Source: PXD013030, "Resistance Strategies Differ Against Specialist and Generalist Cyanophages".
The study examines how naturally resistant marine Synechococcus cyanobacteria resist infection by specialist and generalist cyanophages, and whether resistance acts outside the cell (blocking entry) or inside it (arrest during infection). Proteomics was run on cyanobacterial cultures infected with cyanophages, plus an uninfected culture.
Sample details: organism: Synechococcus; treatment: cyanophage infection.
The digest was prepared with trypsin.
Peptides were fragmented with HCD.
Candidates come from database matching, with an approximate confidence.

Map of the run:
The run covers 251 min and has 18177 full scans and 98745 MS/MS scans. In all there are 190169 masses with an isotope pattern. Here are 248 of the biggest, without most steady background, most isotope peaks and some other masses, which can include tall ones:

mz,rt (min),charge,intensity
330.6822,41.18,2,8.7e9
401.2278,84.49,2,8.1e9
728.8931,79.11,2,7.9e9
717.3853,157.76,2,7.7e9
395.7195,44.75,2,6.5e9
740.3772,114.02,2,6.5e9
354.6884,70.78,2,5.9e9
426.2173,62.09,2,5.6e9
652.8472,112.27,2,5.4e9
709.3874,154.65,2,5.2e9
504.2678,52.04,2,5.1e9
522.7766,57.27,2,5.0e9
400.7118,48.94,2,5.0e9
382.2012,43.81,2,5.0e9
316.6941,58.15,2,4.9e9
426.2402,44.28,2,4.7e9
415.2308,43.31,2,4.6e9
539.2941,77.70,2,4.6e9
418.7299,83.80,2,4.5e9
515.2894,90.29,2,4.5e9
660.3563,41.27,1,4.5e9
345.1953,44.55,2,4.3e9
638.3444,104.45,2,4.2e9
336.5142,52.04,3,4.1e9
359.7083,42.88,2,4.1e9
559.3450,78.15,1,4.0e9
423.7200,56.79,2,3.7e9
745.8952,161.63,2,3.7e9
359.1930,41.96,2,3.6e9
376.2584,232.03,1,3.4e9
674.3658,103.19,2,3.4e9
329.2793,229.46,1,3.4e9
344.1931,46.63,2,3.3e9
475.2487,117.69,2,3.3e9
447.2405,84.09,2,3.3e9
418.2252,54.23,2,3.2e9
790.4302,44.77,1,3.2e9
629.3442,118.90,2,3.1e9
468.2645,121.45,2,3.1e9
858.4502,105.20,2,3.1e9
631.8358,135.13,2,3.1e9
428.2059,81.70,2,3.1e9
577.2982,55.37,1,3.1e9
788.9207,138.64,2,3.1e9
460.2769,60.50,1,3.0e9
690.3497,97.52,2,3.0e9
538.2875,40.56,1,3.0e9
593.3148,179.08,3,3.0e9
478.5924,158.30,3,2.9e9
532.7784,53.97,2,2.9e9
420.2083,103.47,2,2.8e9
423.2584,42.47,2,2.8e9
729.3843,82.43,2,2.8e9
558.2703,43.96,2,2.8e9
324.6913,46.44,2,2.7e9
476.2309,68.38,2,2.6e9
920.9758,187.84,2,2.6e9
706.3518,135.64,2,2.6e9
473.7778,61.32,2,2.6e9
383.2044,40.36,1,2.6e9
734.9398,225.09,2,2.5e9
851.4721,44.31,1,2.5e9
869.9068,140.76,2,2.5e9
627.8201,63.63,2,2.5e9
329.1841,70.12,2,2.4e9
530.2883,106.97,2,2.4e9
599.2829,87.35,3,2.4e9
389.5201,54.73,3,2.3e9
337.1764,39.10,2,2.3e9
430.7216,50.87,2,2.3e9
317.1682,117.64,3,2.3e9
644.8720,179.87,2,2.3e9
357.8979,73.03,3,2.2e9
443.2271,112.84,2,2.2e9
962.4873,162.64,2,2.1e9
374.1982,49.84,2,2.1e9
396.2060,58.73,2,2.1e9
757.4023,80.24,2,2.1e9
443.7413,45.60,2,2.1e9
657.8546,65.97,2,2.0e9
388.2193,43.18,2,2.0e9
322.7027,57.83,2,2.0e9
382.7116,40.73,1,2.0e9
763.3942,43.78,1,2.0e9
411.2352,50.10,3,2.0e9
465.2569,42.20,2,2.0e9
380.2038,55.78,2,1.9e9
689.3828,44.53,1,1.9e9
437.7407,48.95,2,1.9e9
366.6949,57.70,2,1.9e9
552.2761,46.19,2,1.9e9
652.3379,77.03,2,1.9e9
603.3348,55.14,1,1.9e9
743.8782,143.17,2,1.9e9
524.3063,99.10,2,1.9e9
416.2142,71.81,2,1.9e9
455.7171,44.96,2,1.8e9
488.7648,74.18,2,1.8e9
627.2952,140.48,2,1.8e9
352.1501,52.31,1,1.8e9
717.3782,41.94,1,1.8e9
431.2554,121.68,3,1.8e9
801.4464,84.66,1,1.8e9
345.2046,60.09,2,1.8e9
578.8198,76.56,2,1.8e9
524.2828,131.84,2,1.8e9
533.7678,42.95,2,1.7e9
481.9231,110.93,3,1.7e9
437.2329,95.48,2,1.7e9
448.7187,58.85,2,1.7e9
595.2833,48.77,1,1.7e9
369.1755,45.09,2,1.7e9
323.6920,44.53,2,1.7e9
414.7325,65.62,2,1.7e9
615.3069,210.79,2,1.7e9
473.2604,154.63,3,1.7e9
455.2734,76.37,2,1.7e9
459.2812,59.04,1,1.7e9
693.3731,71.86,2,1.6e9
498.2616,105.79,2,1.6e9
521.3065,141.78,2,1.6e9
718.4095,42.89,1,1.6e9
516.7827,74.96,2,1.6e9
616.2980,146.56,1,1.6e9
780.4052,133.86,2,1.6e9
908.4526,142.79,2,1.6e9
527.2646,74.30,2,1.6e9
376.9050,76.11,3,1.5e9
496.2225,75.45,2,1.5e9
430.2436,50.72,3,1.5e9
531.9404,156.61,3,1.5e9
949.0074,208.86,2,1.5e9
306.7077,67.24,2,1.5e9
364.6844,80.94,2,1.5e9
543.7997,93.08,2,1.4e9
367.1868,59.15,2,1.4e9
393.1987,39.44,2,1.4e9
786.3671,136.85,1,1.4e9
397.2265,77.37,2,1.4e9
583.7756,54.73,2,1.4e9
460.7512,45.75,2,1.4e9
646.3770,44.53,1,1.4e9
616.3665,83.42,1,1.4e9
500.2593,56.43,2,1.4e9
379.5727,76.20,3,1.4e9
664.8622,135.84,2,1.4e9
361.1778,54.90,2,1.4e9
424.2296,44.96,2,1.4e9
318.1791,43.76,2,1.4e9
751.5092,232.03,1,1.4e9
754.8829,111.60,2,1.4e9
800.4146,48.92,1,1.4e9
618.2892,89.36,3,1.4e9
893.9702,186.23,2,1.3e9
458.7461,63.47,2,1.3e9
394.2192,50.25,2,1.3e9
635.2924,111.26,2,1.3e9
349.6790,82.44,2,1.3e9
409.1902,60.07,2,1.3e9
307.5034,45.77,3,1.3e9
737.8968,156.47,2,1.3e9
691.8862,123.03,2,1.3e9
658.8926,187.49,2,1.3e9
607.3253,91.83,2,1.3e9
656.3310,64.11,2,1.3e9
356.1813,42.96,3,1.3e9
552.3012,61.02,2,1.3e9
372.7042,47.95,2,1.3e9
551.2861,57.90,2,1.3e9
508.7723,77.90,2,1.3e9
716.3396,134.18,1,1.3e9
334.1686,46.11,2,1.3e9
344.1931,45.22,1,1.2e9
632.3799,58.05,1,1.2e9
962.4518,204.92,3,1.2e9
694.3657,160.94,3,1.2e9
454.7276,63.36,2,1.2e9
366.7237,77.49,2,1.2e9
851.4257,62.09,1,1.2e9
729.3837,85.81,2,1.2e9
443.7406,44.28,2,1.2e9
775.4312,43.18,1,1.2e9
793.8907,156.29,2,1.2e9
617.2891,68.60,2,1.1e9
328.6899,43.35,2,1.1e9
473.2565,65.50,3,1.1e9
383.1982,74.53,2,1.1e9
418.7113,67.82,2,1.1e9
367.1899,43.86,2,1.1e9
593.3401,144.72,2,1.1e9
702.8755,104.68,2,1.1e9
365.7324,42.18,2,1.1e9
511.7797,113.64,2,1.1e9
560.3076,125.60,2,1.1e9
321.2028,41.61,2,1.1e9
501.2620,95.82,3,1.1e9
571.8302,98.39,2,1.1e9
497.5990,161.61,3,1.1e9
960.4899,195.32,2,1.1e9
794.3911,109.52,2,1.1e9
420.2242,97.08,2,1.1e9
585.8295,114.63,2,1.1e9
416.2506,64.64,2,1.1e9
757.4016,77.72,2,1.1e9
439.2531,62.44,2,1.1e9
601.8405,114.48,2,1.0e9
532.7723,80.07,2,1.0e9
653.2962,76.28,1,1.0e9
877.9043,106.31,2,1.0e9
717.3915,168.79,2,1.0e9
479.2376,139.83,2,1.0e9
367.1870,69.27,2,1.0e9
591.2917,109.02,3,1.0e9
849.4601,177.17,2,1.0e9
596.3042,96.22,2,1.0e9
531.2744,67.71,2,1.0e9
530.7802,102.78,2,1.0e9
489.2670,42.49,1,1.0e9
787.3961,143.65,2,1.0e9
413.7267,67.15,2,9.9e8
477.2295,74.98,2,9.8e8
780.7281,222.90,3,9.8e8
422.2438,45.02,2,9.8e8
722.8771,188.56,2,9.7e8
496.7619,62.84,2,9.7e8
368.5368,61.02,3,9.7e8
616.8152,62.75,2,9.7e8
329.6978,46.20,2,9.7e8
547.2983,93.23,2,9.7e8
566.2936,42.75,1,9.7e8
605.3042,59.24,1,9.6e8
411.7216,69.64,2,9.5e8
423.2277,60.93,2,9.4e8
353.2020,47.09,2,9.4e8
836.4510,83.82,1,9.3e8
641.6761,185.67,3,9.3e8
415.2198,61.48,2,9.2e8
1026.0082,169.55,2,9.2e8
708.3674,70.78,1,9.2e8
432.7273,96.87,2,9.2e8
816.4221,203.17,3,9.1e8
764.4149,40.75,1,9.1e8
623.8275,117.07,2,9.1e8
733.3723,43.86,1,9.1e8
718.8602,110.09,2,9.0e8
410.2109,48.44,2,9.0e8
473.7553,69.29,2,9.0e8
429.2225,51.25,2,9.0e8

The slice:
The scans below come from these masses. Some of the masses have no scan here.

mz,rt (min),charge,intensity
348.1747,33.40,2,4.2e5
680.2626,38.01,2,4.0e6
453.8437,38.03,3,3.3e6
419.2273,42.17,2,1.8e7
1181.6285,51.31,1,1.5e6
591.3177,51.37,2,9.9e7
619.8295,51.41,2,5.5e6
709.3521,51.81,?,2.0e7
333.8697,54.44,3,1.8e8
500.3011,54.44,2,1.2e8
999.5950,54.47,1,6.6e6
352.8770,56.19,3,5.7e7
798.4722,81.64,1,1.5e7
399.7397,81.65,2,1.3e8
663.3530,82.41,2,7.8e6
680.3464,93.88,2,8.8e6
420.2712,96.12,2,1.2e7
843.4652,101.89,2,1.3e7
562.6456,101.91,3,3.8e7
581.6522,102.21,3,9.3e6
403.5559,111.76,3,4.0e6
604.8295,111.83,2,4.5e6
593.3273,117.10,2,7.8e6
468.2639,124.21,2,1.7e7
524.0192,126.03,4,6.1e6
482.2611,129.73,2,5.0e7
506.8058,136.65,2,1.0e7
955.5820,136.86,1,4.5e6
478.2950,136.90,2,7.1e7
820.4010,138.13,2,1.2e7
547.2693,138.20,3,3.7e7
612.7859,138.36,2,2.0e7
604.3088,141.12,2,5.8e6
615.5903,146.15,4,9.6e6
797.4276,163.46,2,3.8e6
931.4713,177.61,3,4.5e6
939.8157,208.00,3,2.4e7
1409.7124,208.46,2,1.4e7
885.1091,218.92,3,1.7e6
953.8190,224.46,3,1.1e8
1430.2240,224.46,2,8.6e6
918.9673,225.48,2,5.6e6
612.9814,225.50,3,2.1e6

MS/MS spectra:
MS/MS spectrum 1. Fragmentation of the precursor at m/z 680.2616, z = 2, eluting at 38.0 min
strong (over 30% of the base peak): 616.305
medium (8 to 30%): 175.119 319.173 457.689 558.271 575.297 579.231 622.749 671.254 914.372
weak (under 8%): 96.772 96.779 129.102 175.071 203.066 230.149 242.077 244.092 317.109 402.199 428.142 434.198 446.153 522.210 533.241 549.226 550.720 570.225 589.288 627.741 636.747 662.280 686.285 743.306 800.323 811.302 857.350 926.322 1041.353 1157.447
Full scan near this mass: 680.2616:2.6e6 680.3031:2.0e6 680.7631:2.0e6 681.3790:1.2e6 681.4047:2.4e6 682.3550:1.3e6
Marked peaks: y3 +GRS at 319.17, y4 +D at 434.20, y5 +D at 549.23, y6 +H at 686.29, y7 +G at 743.31, y8 +G at 800.32, y9 +G at 857.35, y10 +G at 914.37, y10++ at 457.69, y11++ +E at 522.21, y12++ +G at 550.72, y13 +G at 1157.45, y13++ at 579.23, y14++ +S at 622.75, b2 +DS at 203.07, b4 +GG at 317.11, b5 +E at 446.15, b10 at 811.30, b11 +D at 926.32, b12 +D at 1041.35, b14++ +GR at 627.74, y13-H2O++ at 570.23, b3-H2O at 242.08, b5-H2O at 428.14, a2 at 175.07, prec-H2O++ at 671.25, internal-GGE at 244.09
Peptide candidates:
  DSGGEGGGGHDDGRS - 99%

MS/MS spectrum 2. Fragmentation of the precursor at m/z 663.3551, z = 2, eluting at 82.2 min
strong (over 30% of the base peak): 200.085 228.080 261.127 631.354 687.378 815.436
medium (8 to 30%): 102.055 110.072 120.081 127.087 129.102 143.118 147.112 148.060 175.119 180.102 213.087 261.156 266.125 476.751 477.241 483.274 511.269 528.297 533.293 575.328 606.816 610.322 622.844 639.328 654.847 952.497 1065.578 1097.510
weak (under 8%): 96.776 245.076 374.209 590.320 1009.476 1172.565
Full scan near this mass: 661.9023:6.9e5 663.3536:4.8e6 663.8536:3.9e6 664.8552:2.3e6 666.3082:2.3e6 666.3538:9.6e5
Marked peaks: y1 +R at 175.12, y5 at 477.24, y6 +L at 590.32, y7 +P at 687.38, y8 +Q at 815.44, y9 +H at 952.50, y9++ at 476.75, y10 +I at 1065.58, y10++ at 533.29, y11++ +M(+15.99) at 606.82, b2 +IM(+15.99) at 261.13, b3 +I at 374.21, b4 +H at 511.27, b5 +Q at 639.33, b5-CH4SO at 575.33, a4 at 483.27, prec-CH4SO++ at 631.35, internal-HQ at 266.13, Imm-H at 110.07
Peptide candidates:
  IM(+15.99)IHQPLGGTSR - 99%

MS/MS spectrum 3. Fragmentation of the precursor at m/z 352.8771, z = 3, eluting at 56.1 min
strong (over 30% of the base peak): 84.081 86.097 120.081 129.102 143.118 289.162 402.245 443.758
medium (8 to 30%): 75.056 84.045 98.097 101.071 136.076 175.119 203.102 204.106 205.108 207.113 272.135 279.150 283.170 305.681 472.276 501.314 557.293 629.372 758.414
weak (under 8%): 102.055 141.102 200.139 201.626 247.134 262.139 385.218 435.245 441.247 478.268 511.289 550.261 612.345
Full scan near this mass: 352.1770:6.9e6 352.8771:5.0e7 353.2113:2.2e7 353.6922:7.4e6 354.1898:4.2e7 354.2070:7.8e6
Marked peaks: y1 +R at 175.12, y2 +N at 289.16, y3 +L at 402.25, y3++ at 201.63, y4 +V at 501.31, y5 +Q at 629.37, y6 +E at 758.41, y7++ +K at 443.76, y2-NH3 at 272.14, y3-NH3 at 385.22, y5-NH3 at 612.35, y7-NH3++ at 435.25, b2-H2O++ at 141.10, a1 at 143.12, Imm-E-H2O at 84.05, Imm-K-NH3 at 84.08, Imm-L/I at 86.10, Imm-Q at 101.07, Imm-E at 102.06
Peptide candidates:
  (+57.02)-IKEQVLNR - 75%

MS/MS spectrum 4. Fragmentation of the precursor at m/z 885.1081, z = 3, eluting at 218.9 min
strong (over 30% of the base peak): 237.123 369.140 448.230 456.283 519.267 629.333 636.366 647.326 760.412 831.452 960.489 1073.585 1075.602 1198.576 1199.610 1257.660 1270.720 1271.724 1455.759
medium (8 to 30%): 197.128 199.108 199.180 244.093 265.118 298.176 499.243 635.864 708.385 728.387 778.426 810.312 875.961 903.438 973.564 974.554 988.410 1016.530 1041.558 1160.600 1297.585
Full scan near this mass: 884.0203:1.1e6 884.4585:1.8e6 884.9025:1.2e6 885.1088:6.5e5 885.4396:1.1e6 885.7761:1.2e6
Marked peaks: y3 +SWR at 448.23, y4 +A at 519.27, y5 +Q at 647.33, y6 +I at 760.41, y7 +A at 831.45, y8 +E at 960.49, y10 +SL at 1160.60, y11 +P at 1257.66, y11++ at 629.33, y13 +PT at 1455.76, y13++ at 728.39, b2 +TY at 265.12, b9 at 988.41, a2 at 237.12, internal-PT at 199.11, internal-PSL at 298.18
Peptide candidates:
  TYFNYGGQGPLPTPSLEAIQASWR - 99%

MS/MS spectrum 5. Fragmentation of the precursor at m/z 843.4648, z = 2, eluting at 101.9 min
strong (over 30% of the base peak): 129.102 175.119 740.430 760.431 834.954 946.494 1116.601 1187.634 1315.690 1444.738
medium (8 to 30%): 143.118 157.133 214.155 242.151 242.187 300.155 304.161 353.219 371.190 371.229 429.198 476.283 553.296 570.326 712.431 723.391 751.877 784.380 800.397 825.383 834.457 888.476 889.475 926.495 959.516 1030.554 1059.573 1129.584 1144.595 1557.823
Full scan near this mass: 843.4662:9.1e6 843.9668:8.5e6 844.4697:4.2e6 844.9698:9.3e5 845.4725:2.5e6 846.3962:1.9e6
Marked peaks: y1 +R at 175.12, y4 +TTV at 476.28, y8 at 760.43, y9 +E at 889.48, y10 +G at 946.49, y11 +L at 1059.57, y12 +G at 1116.60, y13 +A at 1187.63, y14 +Q at 1315.69, y15 +E at 1444.74, y16 +L at 1557.82, b2 +KL at 242.19, b3 +E at 371.23, b5 +QA at 570.33, b7 +GL at 740.43, b9 +GE at 926.50, b3-H2O at 353.22, b5-NH3 at 553.30, a7 at 712.43, prec-H2O++ at 834.46, prec-NH3++ at 834.95, internal-AGL at 242.15, internal-LGE at 300.16, internal-LEQ at 371.19
Peptide candidates:
  KLEQAGLGEGGGITTVR - 99%

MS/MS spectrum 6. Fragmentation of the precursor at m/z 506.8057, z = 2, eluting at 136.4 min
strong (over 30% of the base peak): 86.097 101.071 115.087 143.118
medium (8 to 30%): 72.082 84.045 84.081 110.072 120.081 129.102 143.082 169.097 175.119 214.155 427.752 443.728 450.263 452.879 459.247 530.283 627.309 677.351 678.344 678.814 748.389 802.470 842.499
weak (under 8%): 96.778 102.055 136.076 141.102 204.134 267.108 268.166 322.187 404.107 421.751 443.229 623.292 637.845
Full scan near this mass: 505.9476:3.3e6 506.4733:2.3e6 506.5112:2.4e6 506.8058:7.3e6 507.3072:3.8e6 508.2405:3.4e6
Marked peaks: y8 at 842.50, y8++ at 421.75, b2 +(+57.02)-LP at 268.17, y1-H2O at 129.10, a1 at 143.12, Imm-V at 72.08, Imm-K-NH3 at 84.08, Imm-L/I at 86.10
Peptide candidates:
  (+57.02)-LPAVIDLSK - 40%

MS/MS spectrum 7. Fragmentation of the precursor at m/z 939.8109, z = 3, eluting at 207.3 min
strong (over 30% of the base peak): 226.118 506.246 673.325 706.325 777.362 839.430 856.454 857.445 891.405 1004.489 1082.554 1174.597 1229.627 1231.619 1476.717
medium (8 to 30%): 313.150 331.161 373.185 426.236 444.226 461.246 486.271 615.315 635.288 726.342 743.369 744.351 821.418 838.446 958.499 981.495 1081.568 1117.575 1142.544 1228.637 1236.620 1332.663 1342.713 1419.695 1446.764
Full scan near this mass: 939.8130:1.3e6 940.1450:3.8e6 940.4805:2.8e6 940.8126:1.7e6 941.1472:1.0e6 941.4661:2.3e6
Marked peaks: y4 at 506.25, y5 +E at 635.29, y6 +A at 706.33, y7 +A at 777.36, y8 +N at 891.41, y9 +L at 1004.49, y10 +L at 1117.58, y11 +G at 1174.60, y12 +G at 1231.62, y13 +T at 1332.66, y14 +S at 1419.70, y15 +G at 1476.72, y19++ at 981.50, b4 at 331.16, b7 +LNG at 615.32, b8 +Q at 743.37, b9 +L at 856.45, b11 +PQ at 1081.57, b12 +F at 1228.64, b4-H2O at 313.15, b5-H2O at 426.24, b8-NH3 at 726.34, b9-H2O at 838.45, b9-NH3 at 839.43, internal-PQ at 226.12, internal-PQF at 373.19, internal-LPQF at 486.27
Peptide candidates:
  TASALNGQLPQFIGSTGGLLNAAETEEK - 99%

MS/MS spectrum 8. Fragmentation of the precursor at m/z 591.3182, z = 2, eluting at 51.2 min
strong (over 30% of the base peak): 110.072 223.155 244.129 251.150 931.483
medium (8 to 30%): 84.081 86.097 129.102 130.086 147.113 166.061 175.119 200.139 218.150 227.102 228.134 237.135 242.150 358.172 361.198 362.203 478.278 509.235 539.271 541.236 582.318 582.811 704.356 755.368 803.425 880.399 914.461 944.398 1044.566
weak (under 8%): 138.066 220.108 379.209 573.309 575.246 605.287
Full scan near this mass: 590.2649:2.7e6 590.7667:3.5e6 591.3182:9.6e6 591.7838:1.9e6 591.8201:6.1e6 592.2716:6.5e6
Marked peaks: y1 +K at 147.11, y2 +A at 218.15, y4 +GS at 362.20, y6 +QD at 605.29, y7 +V at 704.36, y8 +V at 803.43, y9 +Q at 931.48, y10 +L at 1044.57, b2 +HL at 251.15, b3 +Q at 379.21, b4 +V at 478.28, y1-H2O at 129.10, y1-NH3 at 130.09, y2-H2O at 200.14, y9-NH3 at 914.46, b3-H2O at 361.20, a2 at 223.16, internal-QV at 228.13, internal-LQ at 242.15, Imm-K-NH3 at 84.08, Imm-L/I at 86.10, Imm-H at 110.07
Peptide candidates:
  HLQVVQDGSAK - 99%

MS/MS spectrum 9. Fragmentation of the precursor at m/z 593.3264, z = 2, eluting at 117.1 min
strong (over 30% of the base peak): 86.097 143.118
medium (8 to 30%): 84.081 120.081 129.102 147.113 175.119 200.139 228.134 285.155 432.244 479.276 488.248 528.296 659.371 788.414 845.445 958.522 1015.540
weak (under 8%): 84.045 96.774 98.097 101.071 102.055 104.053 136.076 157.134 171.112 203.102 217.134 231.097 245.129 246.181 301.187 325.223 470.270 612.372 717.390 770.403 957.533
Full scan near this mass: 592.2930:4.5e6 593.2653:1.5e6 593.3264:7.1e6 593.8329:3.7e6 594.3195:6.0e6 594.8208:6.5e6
Marked peaks: y1 +K at 147.11, y2 +V at 246.18, y4 +GE at 432.24, y7 +GAV at 659.37, y8 +E at 788.41, y10 +GL at 958.52, y11 +G at 1015.54, b1 +(+57.02)-L at 171.11, b2 +G at 228.13, b3 +G at 285.16, y1-H2O at 129.10, y8-H2O at 770.40, a1 at 143.12, a2 at 200.14, Imm-E-H2O at 84.05, Imm-K-NH3 at 84.08, Imm-L/I at 86.10, Imm-E at 102.06
Peptide candidates:
  (+57.02)-LGGLEGAVGEVK - 70%

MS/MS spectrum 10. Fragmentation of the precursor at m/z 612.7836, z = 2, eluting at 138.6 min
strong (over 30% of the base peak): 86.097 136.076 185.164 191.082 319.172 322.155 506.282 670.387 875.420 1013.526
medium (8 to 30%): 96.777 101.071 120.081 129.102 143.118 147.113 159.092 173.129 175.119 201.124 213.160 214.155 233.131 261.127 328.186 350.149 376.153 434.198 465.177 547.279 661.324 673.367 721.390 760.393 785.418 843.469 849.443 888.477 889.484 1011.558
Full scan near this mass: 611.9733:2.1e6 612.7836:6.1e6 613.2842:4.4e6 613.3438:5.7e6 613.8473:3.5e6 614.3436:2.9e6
Marked peaks: y1 +R at 175.12, y3 +GS at 319.17, y4 +N(+0.98) at 434.20, y5 +L at 547.28, y6 +N at 661.32, y7 +V at 760.39, y8 +D at 875.42, b2 +YW at 350.15, b3 +D at 465.18, a2 at 322.16, Imm-L/I at 86.10, Imm-Y at 136.08, Imm-W at 159.09
Peptide candidates:
  YWDVNLN(+0.98)GSR - 99%

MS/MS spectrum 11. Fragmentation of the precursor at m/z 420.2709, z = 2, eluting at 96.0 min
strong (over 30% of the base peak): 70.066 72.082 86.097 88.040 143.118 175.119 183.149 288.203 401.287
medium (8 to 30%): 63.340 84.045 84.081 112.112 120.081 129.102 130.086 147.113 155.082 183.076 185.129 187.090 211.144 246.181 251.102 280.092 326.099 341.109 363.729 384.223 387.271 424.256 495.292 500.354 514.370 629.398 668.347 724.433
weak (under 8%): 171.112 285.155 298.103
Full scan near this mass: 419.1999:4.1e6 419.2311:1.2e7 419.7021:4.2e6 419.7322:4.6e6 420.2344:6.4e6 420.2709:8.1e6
Marked peaks: y1 +K at 147.11, y2 +V at 246.18, y7 at 629.40, b2 +(+26.02)-LA at 211.14, b5 +GGV at 424.26, b6 +A at 495.29, y1-H2O at 129.10, y1-NH3 at 130.09, a1 at 112.11, a2 at 183.15, internal-AGGV at 285.16, Imm-V at 72.08, Imm-K-NH3 at 84.08, Imm-L/I at 86.10
Peptide candidates:
  (+26.02)-LAGGVAVVK - 85%

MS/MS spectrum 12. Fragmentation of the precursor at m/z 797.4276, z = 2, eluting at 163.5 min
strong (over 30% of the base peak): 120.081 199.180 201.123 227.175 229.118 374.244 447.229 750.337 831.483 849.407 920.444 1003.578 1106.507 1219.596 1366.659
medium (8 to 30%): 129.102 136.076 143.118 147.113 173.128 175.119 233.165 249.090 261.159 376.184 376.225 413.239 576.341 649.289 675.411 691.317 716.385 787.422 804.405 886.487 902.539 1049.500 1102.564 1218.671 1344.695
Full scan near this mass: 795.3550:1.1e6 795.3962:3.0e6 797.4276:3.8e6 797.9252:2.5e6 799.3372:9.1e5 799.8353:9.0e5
Marked peaks: y1 +K at 147.11, y3 +TQ at 376.23, y5 +TV at 576.34, y6 +V at 675.41, y8 +GV at 831.48, y9 +A at 902.54, y10 +T at 1003.58, y12 +SQ at 1218.67, b2 +DI at 229.12, b3 +F at 376.18, y1-H2O at 129.10, a2 at 201.12, Imm-F at 120.08
Peptide candidates:
  DIFSQTAGVVTVTQK - 99%
Further peaks fit a co-eluting peptide: IIFLGEAVTSDSANR [z=2] - y1 at 175.12, b2 at 227.18, b3 at 374.24, y4 at 447.23, y6 at 649.29, y7 at 750.34, y8 at 849.41, y9 at 920.44, y11 at 1106.51, y12 at 1219.60, y13 at 1366.66

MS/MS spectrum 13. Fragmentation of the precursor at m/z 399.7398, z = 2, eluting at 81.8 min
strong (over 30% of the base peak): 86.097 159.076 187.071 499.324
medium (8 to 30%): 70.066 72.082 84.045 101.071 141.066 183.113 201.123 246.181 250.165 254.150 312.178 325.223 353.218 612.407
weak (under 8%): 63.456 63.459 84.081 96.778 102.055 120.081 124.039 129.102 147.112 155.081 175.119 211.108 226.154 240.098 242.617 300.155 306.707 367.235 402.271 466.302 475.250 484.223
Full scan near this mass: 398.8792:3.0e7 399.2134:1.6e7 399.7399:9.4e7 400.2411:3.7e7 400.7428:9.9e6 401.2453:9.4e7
Marked peaks: y1 +K at 147.11, y2 +V at 246.18, y4 +GV at 402.27, y5 +P at 499.32, y5++ at 250.17, y6 +L at 612.41, y6++ at 306.71, b2 +GE at 187.07, b3 +L at 300.16, y1-H2O at 129.10, a2 at 159.08, internal-PG at 155.08, internal-PGV at 254.15, internal-PGVV at 353.22, internal-LPGV at 367.24, Imm-P at 70.07, Imm-V at 72.08, Imm-E-H2O at 84.05, Imm-K-NH3 at 84.08, Imm-L/I at 86.10, Imm-E at 102.06
Peptide candidates:
  GELPGVVK - 98%

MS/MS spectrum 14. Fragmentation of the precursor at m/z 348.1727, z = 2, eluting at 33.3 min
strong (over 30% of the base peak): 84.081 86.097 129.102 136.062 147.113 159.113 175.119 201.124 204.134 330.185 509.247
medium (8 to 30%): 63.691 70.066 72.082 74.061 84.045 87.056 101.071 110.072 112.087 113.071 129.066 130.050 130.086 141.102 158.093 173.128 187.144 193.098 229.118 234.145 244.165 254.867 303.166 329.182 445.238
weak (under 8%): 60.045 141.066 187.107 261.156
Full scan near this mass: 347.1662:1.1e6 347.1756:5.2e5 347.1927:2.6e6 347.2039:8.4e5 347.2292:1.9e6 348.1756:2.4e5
Marked peaks: y1 +K at 147.11, y2 +G at 204.13, y5 +GM(+15.99)T at 509.25, b2 +SV at 187.11, y1-H2O at 129.10, y1-NH3 at 130.09, y5-CH4SO at 445.24, a1 at 60.05, a2 at 159.11, Imm-V at 72.08, Imm-T at 74.06, Imm-K-NH3 at 84.08
Peptide candidates:
  SVGM(+15.99)TGK - 95%

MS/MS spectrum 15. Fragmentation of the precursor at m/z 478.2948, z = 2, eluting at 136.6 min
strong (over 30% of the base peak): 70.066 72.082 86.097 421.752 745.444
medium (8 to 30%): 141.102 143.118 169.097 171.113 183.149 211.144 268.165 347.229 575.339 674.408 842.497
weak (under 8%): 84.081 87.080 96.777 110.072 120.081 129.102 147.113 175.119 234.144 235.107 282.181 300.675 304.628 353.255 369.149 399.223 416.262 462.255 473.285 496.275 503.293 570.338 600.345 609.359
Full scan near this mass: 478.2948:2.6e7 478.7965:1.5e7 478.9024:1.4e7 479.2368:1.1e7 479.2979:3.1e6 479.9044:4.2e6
Marked peaks: y1 +K at 147.11, y2 +S at 234.14, y3 +L at 347.23, y4 +D at 462.26, y5 +I at 575.34, y6 +V at 674.41, y7 +A at 745.44, y8 +P at 842.50, y8++ at 421.75, b2 +LP at 211.14, b3 +A at 282.18, b6 +VID at 609.36, y1-H2O at 129.10, a2 at 183.15, internal-PA-CO at 141.10, internal-AV-CO at 143.12, internal-PA at 169.10, internal-AV at 171.11, internal-PAV at 268.17, internal-AVID at 399.22, internal-PAVID at 496.28, Imm-P at 70.07, Imm-V at 72.08, Imm-K-NH3 at 84.08, Imm-L/I at 86.10
Peptide candidates:
  LPAVIDLSK - 99%

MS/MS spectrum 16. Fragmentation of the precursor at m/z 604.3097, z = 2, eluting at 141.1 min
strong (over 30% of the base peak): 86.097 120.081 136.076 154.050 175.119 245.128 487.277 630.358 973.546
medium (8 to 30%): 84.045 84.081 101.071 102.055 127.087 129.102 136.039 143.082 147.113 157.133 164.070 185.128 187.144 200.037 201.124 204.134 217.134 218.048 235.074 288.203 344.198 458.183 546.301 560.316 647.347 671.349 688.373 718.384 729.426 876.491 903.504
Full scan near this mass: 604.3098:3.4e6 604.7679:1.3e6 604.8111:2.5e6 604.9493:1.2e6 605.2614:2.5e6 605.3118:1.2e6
Marked peaks: y1 +R at 175.12, y6 at 630.36, y7 +V at 729.43, y8 +F at 876.49, y9 +P at 973.55, y9++ at 487.28, b2 +SM(+15.99) at 235.07, internal-PF-CO at 217.13, internal-PF at 245.13, internal-PFV at 344.20, Imm-E-H2O at 84.05, Imm-L/I at 86.10, Imm-E at 102.06, Imm-F at 120.08
Peptide candidates:
  SM(+15.99)PFVGEVLGR - 98%

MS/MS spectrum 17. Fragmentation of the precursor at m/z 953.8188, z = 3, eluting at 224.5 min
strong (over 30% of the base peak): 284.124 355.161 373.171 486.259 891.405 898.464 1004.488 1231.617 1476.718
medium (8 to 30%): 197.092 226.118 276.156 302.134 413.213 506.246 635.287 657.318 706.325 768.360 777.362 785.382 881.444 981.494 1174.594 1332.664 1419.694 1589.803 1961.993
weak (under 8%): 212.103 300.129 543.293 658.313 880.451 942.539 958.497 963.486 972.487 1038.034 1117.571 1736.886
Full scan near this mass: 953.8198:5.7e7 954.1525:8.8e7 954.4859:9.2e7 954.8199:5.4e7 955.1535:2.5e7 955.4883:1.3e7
Against scan 7, this peptide measures about 42.02 Da heavier. The peaks in common include scan 7's y9, y10, y11, y12, y13, y14, y15 and y19++. Moved by the same mass: scan 7's b8 to 785.38, b9 to 898.46.
Marked peaks: y2 +EK at 276.16, y4 +TE at 506.25, y5 +E at 635.29, y6 +A at 706.33, y7 +A at 777.36, y8 +N at 891.41, y9 +L at 1004.49, y10 +L at 1117.57, y11 +G at 1174.59, y12 +G at 1231.62, y13 +T at 1332.66, y14 +S at 1419.69, y15 +G at 1476.72, y16 +I at 1589.80, y19 +PQF at 1961.99, y19++ at 981.49, y20++ +L at 1038.03, b3 +(+42.01)-TAS at 302.13, b4 +A at 373.17, b5 +L at 486.26, b7 +NG at 657.32, b8 +Q at 785.38, b9 +L at 898.46, y19-H2O++ at 972.49, b2-H2O at 197.09, b3-H2O at 284.12, b4-H2O at 355.16, b9-H2O at 880.45, b9-NH3 at 881.44, internal-PQ at 226.12, internal-NGQ at 300.13, internal-LNGQ at 413.21, internal-PQFIG at 543.29
Peptide candidates:
  (+42.01)-TASALNGQLPQFIGSTGGLLNAAETEEK - 99%

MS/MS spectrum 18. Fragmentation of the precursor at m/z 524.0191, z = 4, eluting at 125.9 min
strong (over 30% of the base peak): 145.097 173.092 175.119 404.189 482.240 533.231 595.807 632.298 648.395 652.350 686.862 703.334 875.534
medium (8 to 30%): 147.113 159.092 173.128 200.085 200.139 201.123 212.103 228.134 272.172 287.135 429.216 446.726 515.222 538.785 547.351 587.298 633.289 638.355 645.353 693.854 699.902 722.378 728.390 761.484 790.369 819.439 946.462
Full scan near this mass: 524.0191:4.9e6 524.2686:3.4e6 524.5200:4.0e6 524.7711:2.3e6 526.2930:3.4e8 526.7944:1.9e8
Marked peaks: y1 +R at 175.12, y3 +ND at 404.19, y4 +E at 533.23, y5 +V at 632.30, y6 +A at 703.33, y7 +S at 790.37, b7++ at 446.73, b8++ +A at 482.24, b9++ +I at 538.79, b10++ +N at 595.81, b11++ +I at 652.35, y4-H2O at 515.22, b10-NH3++ at 587.30, b12-H2O++ at 686.86, b13-H2O++ at 722.38, internal-IS-CO at 173.13, internal-IN-CO at 200.14, internal-IS at 201.12, internal-IN at 228.13, Imm-W at 159.09
Peptide candidates:
  WSERPVHAINISAVENDR - 99%

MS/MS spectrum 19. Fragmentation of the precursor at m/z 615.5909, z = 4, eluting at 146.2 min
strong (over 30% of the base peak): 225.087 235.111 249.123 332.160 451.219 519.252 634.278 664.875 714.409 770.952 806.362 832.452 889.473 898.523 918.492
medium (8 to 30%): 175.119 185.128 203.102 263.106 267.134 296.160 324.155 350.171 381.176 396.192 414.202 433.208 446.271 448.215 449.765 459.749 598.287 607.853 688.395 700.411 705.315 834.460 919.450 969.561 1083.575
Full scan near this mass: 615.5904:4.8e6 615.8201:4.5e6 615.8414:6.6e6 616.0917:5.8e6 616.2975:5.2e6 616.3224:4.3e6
Marked peaks: y1 +R at 175.12, y4 +GTD at 448.22, y5 +A at 519.25, y6 +D at 634.28, y7 +A at 705.32, y8 +T at 806.36, y9 +L at 919.45, b8 at 834.46, b12++ at 607.85, b13++ +N at 664.88, b14++ +V at 714.41, b15++ +L at 770.95, y9-H2O++ at 451.22, internal-LA at 185.13
Peptide candidates:
  AVATRPTHPVLANVLLTADAGTDR - 90%

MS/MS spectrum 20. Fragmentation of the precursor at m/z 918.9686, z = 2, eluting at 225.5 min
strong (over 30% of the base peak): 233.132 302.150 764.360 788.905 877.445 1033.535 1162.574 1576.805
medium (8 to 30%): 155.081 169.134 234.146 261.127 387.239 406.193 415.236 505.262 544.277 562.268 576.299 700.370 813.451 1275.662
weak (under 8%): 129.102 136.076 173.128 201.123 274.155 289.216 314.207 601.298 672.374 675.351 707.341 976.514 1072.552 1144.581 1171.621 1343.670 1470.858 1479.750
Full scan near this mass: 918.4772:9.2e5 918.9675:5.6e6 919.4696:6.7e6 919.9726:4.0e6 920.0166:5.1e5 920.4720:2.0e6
Marked peaks: y2 +SK at 234.15, y4 +GD at 406.19, y5 +V at 505.26, y6 +A at 576.30, y7 +M at 707.34, y8 +G at 764.36, y9 +I at 877.45, y10 +V at 976.51, y11 +G at 1033.54, y12 +E at 1162.57, y13 +I at 1275.66, y15 +GF at 1479.75, y16 +P at 1576.81, y16++ at 788.91, b2 +M(+15.99)I at 261.13, b5 +PGF at 562.27, b6 +I at 675.35, y1-H2O at 129.10, a2 at 233.13, internal-PG at 155.08, internal-PGF at 302.15, internal-IPGF at 415.24, internal-PGFIE at 544.28, internal-PGFIEG at 601.30
Peptide candidates:
  M(+15.99)IPGFIEGVIGMAVGDSK - 99%

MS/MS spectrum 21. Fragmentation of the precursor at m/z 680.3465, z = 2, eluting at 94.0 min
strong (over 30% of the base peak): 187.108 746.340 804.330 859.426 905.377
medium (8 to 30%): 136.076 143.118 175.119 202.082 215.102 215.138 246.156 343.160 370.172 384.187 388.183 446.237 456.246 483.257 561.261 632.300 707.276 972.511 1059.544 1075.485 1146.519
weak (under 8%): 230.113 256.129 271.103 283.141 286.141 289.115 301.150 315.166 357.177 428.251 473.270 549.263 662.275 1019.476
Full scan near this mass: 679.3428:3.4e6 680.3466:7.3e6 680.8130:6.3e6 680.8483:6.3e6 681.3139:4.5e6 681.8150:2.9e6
Marked peaks: y1 +R at 175.12, y2 +A at 246.16, y4 +AE at 446.24, y5 +D at 561.26, y6 +A at 632.30, y7 +N at 746.34, y8 +I at 859.43, y9 +I at 972.51, y10 +S at 1059.54, b2 +VS at 187.11, b3 +N at 301.15, b4 +S at 388.18, b3-H2O at 283.14, b4-H2O at 370.17, b5-H2O at 483.26, internal-SN at 202.08, internal-SNS-H2O at 271.10, internal-SNS at 289.12, internal-NSI at 315.17, internal-NSII at 428.25
Peptide candidates:
  VSNSIINADAEAR - 99%

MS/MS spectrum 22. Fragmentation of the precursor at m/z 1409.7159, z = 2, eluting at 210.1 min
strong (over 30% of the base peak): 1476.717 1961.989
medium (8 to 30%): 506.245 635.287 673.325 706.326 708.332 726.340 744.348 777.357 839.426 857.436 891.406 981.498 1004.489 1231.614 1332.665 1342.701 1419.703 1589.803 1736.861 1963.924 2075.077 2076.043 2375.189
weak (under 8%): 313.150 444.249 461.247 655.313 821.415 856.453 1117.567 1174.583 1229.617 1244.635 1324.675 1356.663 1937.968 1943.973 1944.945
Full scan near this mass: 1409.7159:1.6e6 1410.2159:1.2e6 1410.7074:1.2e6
Compared with scan 7, the neutral mass is about 1.01 Da heavier. Shared peaks include scan 7's y9, y10, y11, y12, y13, y14, y15 and y19++. Shifted by that mass: that scan's b12 to 1229.62.
Marked peaks: y4 at 506.25, y5 +E at 635.29, y6 +A at 706.33, y7 +A at 777.36, y8 +N at 891.41, y9 +L at 1004.49, y10 +L at 1117.57, y11 +G at 1174.58, y12 +G at 1231.61, y13 +T at 1332.67, y14 +S at 1419.70, y15 +G at 1476.72, y16 +I at 1589.80, y17 +F at 1736.86, y19 +PQ at 1961.99, y19++ at 981.50, y20 +L at 2075.08, y23 +N(+0.98)GQ at 2375.19, y24++ +L at 1244.64, b5 at 444.25, b8 +N(+0.98)GQ at 744.35, b9 +L at 857.44, b12 +PQF at 1229.62, b13 +I at 1342.70, y19-H2O at 1943.97, y19-NH3 at 1944.95, b4-H2O at 313.15, b8-H2O at 726.34, b9-H2O at 839.43, b13-H2O at 1324.68
Peptide candidates:
  TASALN(+0.98)GQLPQFIGSTGGLLNAAETEEK - 90%

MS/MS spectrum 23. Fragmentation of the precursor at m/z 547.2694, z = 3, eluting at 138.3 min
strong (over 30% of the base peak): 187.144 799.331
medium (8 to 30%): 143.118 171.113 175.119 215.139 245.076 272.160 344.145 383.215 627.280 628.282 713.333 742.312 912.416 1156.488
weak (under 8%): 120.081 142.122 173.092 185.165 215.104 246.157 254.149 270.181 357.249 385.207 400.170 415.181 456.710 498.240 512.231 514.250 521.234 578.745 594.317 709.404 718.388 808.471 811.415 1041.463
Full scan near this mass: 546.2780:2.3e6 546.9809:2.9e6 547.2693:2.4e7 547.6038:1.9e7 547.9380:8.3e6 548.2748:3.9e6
Marked peaks: y1 +R at 175.12, y2 +A at 246.16, y3 +H at 383.22, y4 +D at 498.24, y5 +E at 627.28, y6 +D at 742.31, y7 +G at 799.33, y7++ at 400.17, y8 +L at 912.42, y8++ at 456.71, y9 +E at 1041.46, y9++ at 521.23, y10 +D at 1156.49, y10++ at 578.75, y11++ +V at 628.28, y13++ +GL at 713.33, b2 +TL at 215.14, b3 +G at 272.16, y9-H2O++ at 512.23, b3-H2O at 254.15, a2 at 187.14, internal-LG-CO at 143.12, internal-LG at 171.11, internal-VD at 215.10, internal-DE at 245.08, internal-GLV at 270.18, internal-VDE at 344.15, internal-GLVD at 385.21, internal-DELG at 415.18
Peptide candidates:
  TLGLVDELGDEDHAR - 99%

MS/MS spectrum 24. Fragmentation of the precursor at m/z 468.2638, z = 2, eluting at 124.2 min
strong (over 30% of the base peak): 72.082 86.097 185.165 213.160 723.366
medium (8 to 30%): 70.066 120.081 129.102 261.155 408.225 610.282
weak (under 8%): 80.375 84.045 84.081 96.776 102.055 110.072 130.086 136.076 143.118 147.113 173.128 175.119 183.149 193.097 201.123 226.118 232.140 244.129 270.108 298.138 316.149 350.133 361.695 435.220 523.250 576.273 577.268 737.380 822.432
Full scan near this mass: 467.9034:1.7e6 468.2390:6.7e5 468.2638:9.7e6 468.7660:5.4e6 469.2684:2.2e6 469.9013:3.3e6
Marked peaks: y1 +K at 147.11, y2 +N at 261.16, y3 +F at 408.23, y4 +D at 523.25, y5 +S at 610.28, y6 +L at 723.37, y7 +V at 822.43, b2 +LV at 213.16, y1-H2O at 129.10, y1-NH3 at 130.09, y2-NH3 at 244.13, a2 at 185.17, internal-LS-CO at 173.13, internal-LS at 201.12, internal-LSD-H2O at 298.14, internal-LSD at 316.15, internal-SDF at 350.13, Imm-V at 72.08, Imm-K-NH3 at 84.08, Imm-L/I at 86.10, Imm-F at 120.08
Peptide candidates:
  LVLSDFNK - 99%

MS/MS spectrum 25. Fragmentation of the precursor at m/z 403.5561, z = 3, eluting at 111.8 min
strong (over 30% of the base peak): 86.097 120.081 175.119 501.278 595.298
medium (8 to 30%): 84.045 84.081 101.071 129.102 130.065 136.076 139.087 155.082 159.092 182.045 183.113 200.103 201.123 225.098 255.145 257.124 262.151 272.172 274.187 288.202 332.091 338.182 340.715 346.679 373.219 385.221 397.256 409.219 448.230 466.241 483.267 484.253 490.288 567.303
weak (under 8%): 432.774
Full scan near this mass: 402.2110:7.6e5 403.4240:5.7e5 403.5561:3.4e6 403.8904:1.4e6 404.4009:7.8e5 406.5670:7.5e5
Marked peaks: y1 +R at 175.12, y2 +P at 272.17, y3 +T at 373.22, y4 +Q at 501.28, b2 +SH at 225.10, b3 +L at 338.18, b4 +A at 409.22, b5 +W at 595.30, y2-NH3 at 255.15, y4-H2O at 483.27, y4-NH3 at 484.25, a5 at 567.30, Imm-Q-NH3 at 84.05, Imm-L/I at 86.10, Imm-Q at 101.07, Imm-W at 159.09
Peptide candidates:
  SHLAWIQTPR - 99%

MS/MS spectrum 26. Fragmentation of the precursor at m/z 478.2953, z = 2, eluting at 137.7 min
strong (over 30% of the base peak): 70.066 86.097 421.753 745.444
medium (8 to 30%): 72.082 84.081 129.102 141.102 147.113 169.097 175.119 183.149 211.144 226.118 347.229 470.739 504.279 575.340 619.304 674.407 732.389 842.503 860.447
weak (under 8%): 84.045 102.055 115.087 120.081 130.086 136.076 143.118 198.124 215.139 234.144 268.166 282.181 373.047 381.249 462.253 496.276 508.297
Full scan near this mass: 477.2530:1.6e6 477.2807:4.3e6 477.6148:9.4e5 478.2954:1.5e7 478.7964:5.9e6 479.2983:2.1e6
The same precursor as scan 15. The peaks in common include that scan's y2, y3, y4, y5, y6, y7, y8 and y8++.
Marked peaks: y1 +K at 147.11, y2 +S at 234.14, y3 +L at 347.23, y4 +D at 462.25, y5 +I at 575.34, y6 +V at 674.41, y7 +A at 745.44, y8 +P at 842.50, y8++ at 421.75, b2 +LP at 211.14, b3 +A at 282.18, b4 +V at 381.25, y1-H2O at 129.10, y1-NH3 at 130.09, a2 at 183.15, internal-PA-CO at 141.10, internal-PA at 169.10, internal-PAV at 268.17, internal-PAVID at 496.28, Imm-P at 70.07, Imm-V at 72.08, Imm-K-NH3 at 84.08, Imm-L/I at 86.10
Peptide candidates:
  LPAVIDLSK - 99%

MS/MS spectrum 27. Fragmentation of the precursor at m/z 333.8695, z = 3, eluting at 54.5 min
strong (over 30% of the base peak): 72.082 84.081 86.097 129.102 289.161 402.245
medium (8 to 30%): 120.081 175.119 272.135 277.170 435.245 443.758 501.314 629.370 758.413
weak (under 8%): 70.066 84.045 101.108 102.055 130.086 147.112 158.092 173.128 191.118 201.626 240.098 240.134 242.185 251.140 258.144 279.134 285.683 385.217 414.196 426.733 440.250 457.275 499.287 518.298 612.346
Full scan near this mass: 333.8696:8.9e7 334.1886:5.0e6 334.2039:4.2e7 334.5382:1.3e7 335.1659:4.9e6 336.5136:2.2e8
Marked peaks: y1 +R at 175.12, y2 +N at 289.16, y3 +L at 402.25, y3++ at 201.63, y4 +V at 501.31, y5 +Q at 629.37, y6 +E at 758.41, y7++ +K at 443.76, b2 +IK at 242.19, b4 +EQ at 499.29, y1-NH3 at 158.09, y2-NH3 at 272.14, y3-NH3 at 385.22, y5-NH3 at 612.35, y7-NH3++ at 435.25, internal-KE-H2O at 240.13, internal-KE at 258.14, Imm-V at 72.08, Imm-E-H2O at 84.05, Imm-K-NH3 at 84.08, Imm-L/I at 86.10, Imm-K at 101.11, Imm-E at 102.06
Peptide candidates:
  IKEQVLNR - 99%

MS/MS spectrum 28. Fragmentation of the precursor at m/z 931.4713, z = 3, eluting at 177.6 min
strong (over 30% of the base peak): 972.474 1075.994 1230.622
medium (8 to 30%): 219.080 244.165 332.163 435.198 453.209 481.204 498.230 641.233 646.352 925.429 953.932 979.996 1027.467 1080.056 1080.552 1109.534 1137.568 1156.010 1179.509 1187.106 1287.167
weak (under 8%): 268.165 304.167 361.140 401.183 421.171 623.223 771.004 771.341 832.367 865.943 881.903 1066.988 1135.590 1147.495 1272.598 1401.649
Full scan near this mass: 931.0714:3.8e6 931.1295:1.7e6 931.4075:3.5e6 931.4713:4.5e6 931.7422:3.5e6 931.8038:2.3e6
Marked peaks: y2 +PK at 244.17, y15++ at 865.94, y17++ +VE at 980.00, y19++ +SL at 1080.06, y20++ +D at 1137.57, y21++ +V at 1187.11, y22++ +S at 1230.62, y23++ +L at 1287.17, b2 +M(+15.99)A at 219.08, b3 +L at 332.16, b3-CH4SO at 268.17, b4-H2O at 401.18, a3 at 304.17, y19++ M+1 at 1080.55
Peptide candidates:
  M(+15.99)ALSVDSLVEQRPLYEVDEATGQPK picked at isotope +1 - 90%

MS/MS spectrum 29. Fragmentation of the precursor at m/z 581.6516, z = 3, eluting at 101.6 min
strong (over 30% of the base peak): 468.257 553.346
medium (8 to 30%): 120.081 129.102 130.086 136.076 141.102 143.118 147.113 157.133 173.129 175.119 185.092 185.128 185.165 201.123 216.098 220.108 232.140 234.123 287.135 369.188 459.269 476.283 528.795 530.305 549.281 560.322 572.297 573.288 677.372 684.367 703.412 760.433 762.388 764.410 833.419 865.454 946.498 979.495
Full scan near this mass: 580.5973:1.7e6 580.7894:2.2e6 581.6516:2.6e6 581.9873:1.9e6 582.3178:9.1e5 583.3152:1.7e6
Marked peaks: y1 +R at 175.12, y4 +TTV at 476.28, y7 +GGI at 703.41, y8 +G at 760.43, y10 +GE at 946.50, b6 at 684.37, b11++ at 549.28
Peptide candidates:
  KLE(+57.02)QAGLGEGGGITTVR - 30%

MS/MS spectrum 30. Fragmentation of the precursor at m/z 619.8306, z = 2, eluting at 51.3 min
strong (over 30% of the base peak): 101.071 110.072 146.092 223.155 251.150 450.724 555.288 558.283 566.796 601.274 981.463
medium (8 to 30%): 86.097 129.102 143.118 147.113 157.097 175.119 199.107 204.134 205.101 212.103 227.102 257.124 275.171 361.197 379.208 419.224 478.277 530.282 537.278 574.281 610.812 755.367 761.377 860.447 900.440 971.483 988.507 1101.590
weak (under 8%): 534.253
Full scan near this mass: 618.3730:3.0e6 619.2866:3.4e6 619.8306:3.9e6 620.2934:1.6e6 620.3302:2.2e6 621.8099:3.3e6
Marked peaks: none
Peptide candidates: none found

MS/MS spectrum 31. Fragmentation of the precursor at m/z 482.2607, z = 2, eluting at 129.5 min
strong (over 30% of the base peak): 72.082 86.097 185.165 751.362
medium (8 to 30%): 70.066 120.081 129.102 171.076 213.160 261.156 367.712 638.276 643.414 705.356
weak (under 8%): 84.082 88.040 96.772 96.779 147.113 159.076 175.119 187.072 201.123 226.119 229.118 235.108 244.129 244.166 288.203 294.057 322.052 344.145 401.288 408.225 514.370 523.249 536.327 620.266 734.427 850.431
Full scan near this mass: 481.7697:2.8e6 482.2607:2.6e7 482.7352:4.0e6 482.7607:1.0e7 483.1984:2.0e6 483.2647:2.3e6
Compared with scan 24, this peptide measures about 27.99 Da heavier. Recurring here: scan 24's b2, y1, y2, y3 and y4. Shifted by that mass: scan 24's y5 to 638.28, y6 to 751.36, y7 to 850.43.
Marked peaks: y1 +K at 147.11, y2 +N at 261.16, y3 +F at 408.23, y4 +D at 523.25, y5 +S(+27.99) at 638.28, y6 +L at 751.36, y7 +V at 850.43, b2 +LV at 213.16, y1-H2O at 129.10, y2-NH3 at 244.13, y5-H2O at 620.27, a2 at 185.17, internal-LS(+27.99)-CO at 201.12, internal-LS(+27.99) at 229.12, internal-LS(+27.99)D at 344.15, Imm-V at 72.08, Imm-K-NH3 at 84.08, Imm-L/I at 86.10, Imm-D at 88.04, Imm-F at 120.08
Peptide candidates:
  LVLS(+27.99)DFNK - 90%

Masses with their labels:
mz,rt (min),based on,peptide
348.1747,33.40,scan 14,SVGM(+15.99)TGK
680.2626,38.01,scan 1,DSGGEGGGGHDDGRS
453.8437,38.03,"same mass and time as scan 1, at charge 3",DSGGEGGGGHDDGRS
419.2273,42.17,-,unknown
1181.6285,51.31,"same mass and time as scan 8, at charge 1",HLQVVQDGSAK
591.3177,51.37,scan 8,HLQVVQDGSAK
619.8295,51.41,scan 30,unknown
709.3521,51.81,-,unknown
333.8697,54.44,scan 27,IKEQVLNR
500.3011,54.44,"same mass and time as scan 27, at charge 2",IKEQVLNR
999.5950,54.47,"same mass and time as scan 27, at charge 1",IKEQVLNR
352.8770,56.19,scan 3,(+57.02)-IKEQVLNR (uncertain)
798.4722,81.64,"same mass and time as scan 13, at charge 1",GELPGVVK
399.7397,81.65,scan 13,GELPGVVK
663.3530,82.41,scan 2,IM(+15.99)IHQPLGGTSR
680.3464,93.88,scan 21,VSNSIINADAEAR
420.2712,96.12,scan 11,(+26.02)-LAGGVAVVK
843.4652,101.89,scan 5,KLEQAGLGEGGGITTVR
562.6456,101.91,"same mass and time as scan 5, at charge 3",KLEQAGLGEGGGITTVR
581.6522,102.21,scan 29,KLE(+57.02)QAGLGEGGGITTVR (only a guess)
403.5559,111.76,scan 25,SHLAWIQTPR
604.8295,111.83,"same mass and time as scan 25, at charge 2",SHLAWIQTPR
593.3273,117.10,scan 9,(+57.02)-LGGLEGAVGEVK (uncertain)
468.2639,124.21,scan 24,LVLSDFNK
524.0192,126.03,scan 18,WSERPVHAINISAVENDR
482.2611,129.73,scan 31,LVLS(+27.99)DFNK
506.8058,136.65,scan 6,(+57.02)-LPAVIDLSK (only a guess)
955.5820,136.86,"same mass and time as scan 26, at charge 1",LPAVIDLSK
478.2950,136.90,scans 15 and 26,LPAVIDLSK
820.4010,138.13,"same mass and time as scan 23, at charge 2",TLGLVDELGDEDHAR
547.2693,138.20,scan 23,TLGLVDELGDEDHAR
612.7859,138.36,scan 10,YWDVNLN(+0.98)GSR
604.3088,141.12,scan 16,SM(+15.99)PFVGEVLGR
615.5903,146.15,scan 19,AVATRPTHPVLANVLLTADAGTDR
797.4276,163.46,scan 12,DIFSQTAGVVTVTQK
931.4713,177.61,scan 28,M(+15.99)ALSVDSLVEQRPLYEVDEATGQPK picked at isotope +1
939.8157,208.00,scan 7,TASALNGQLPQFIGSTGGLLNAAETEEK
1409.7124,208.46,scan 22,TASALN(+0.98)GQLPQFIGSTGGLLNAAETEEK
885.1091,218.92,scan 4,TYFNYGGQGPLPTPSLEAIQASWR
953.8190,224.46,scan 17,(+42.01)-TASALNGQLPQFIGSTGGLLNAAETEEK
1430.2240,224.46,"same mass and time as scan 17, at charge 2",(+42.01)-TASALNGQLPQFIGSTGGLLNAAETEEK
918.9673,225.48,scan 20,M(+15.99)IPGFIEGVIGMAVGDSK
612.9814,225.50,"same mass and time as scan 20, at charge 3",M(+15.99)IPGFIEGVIGMAVGDSK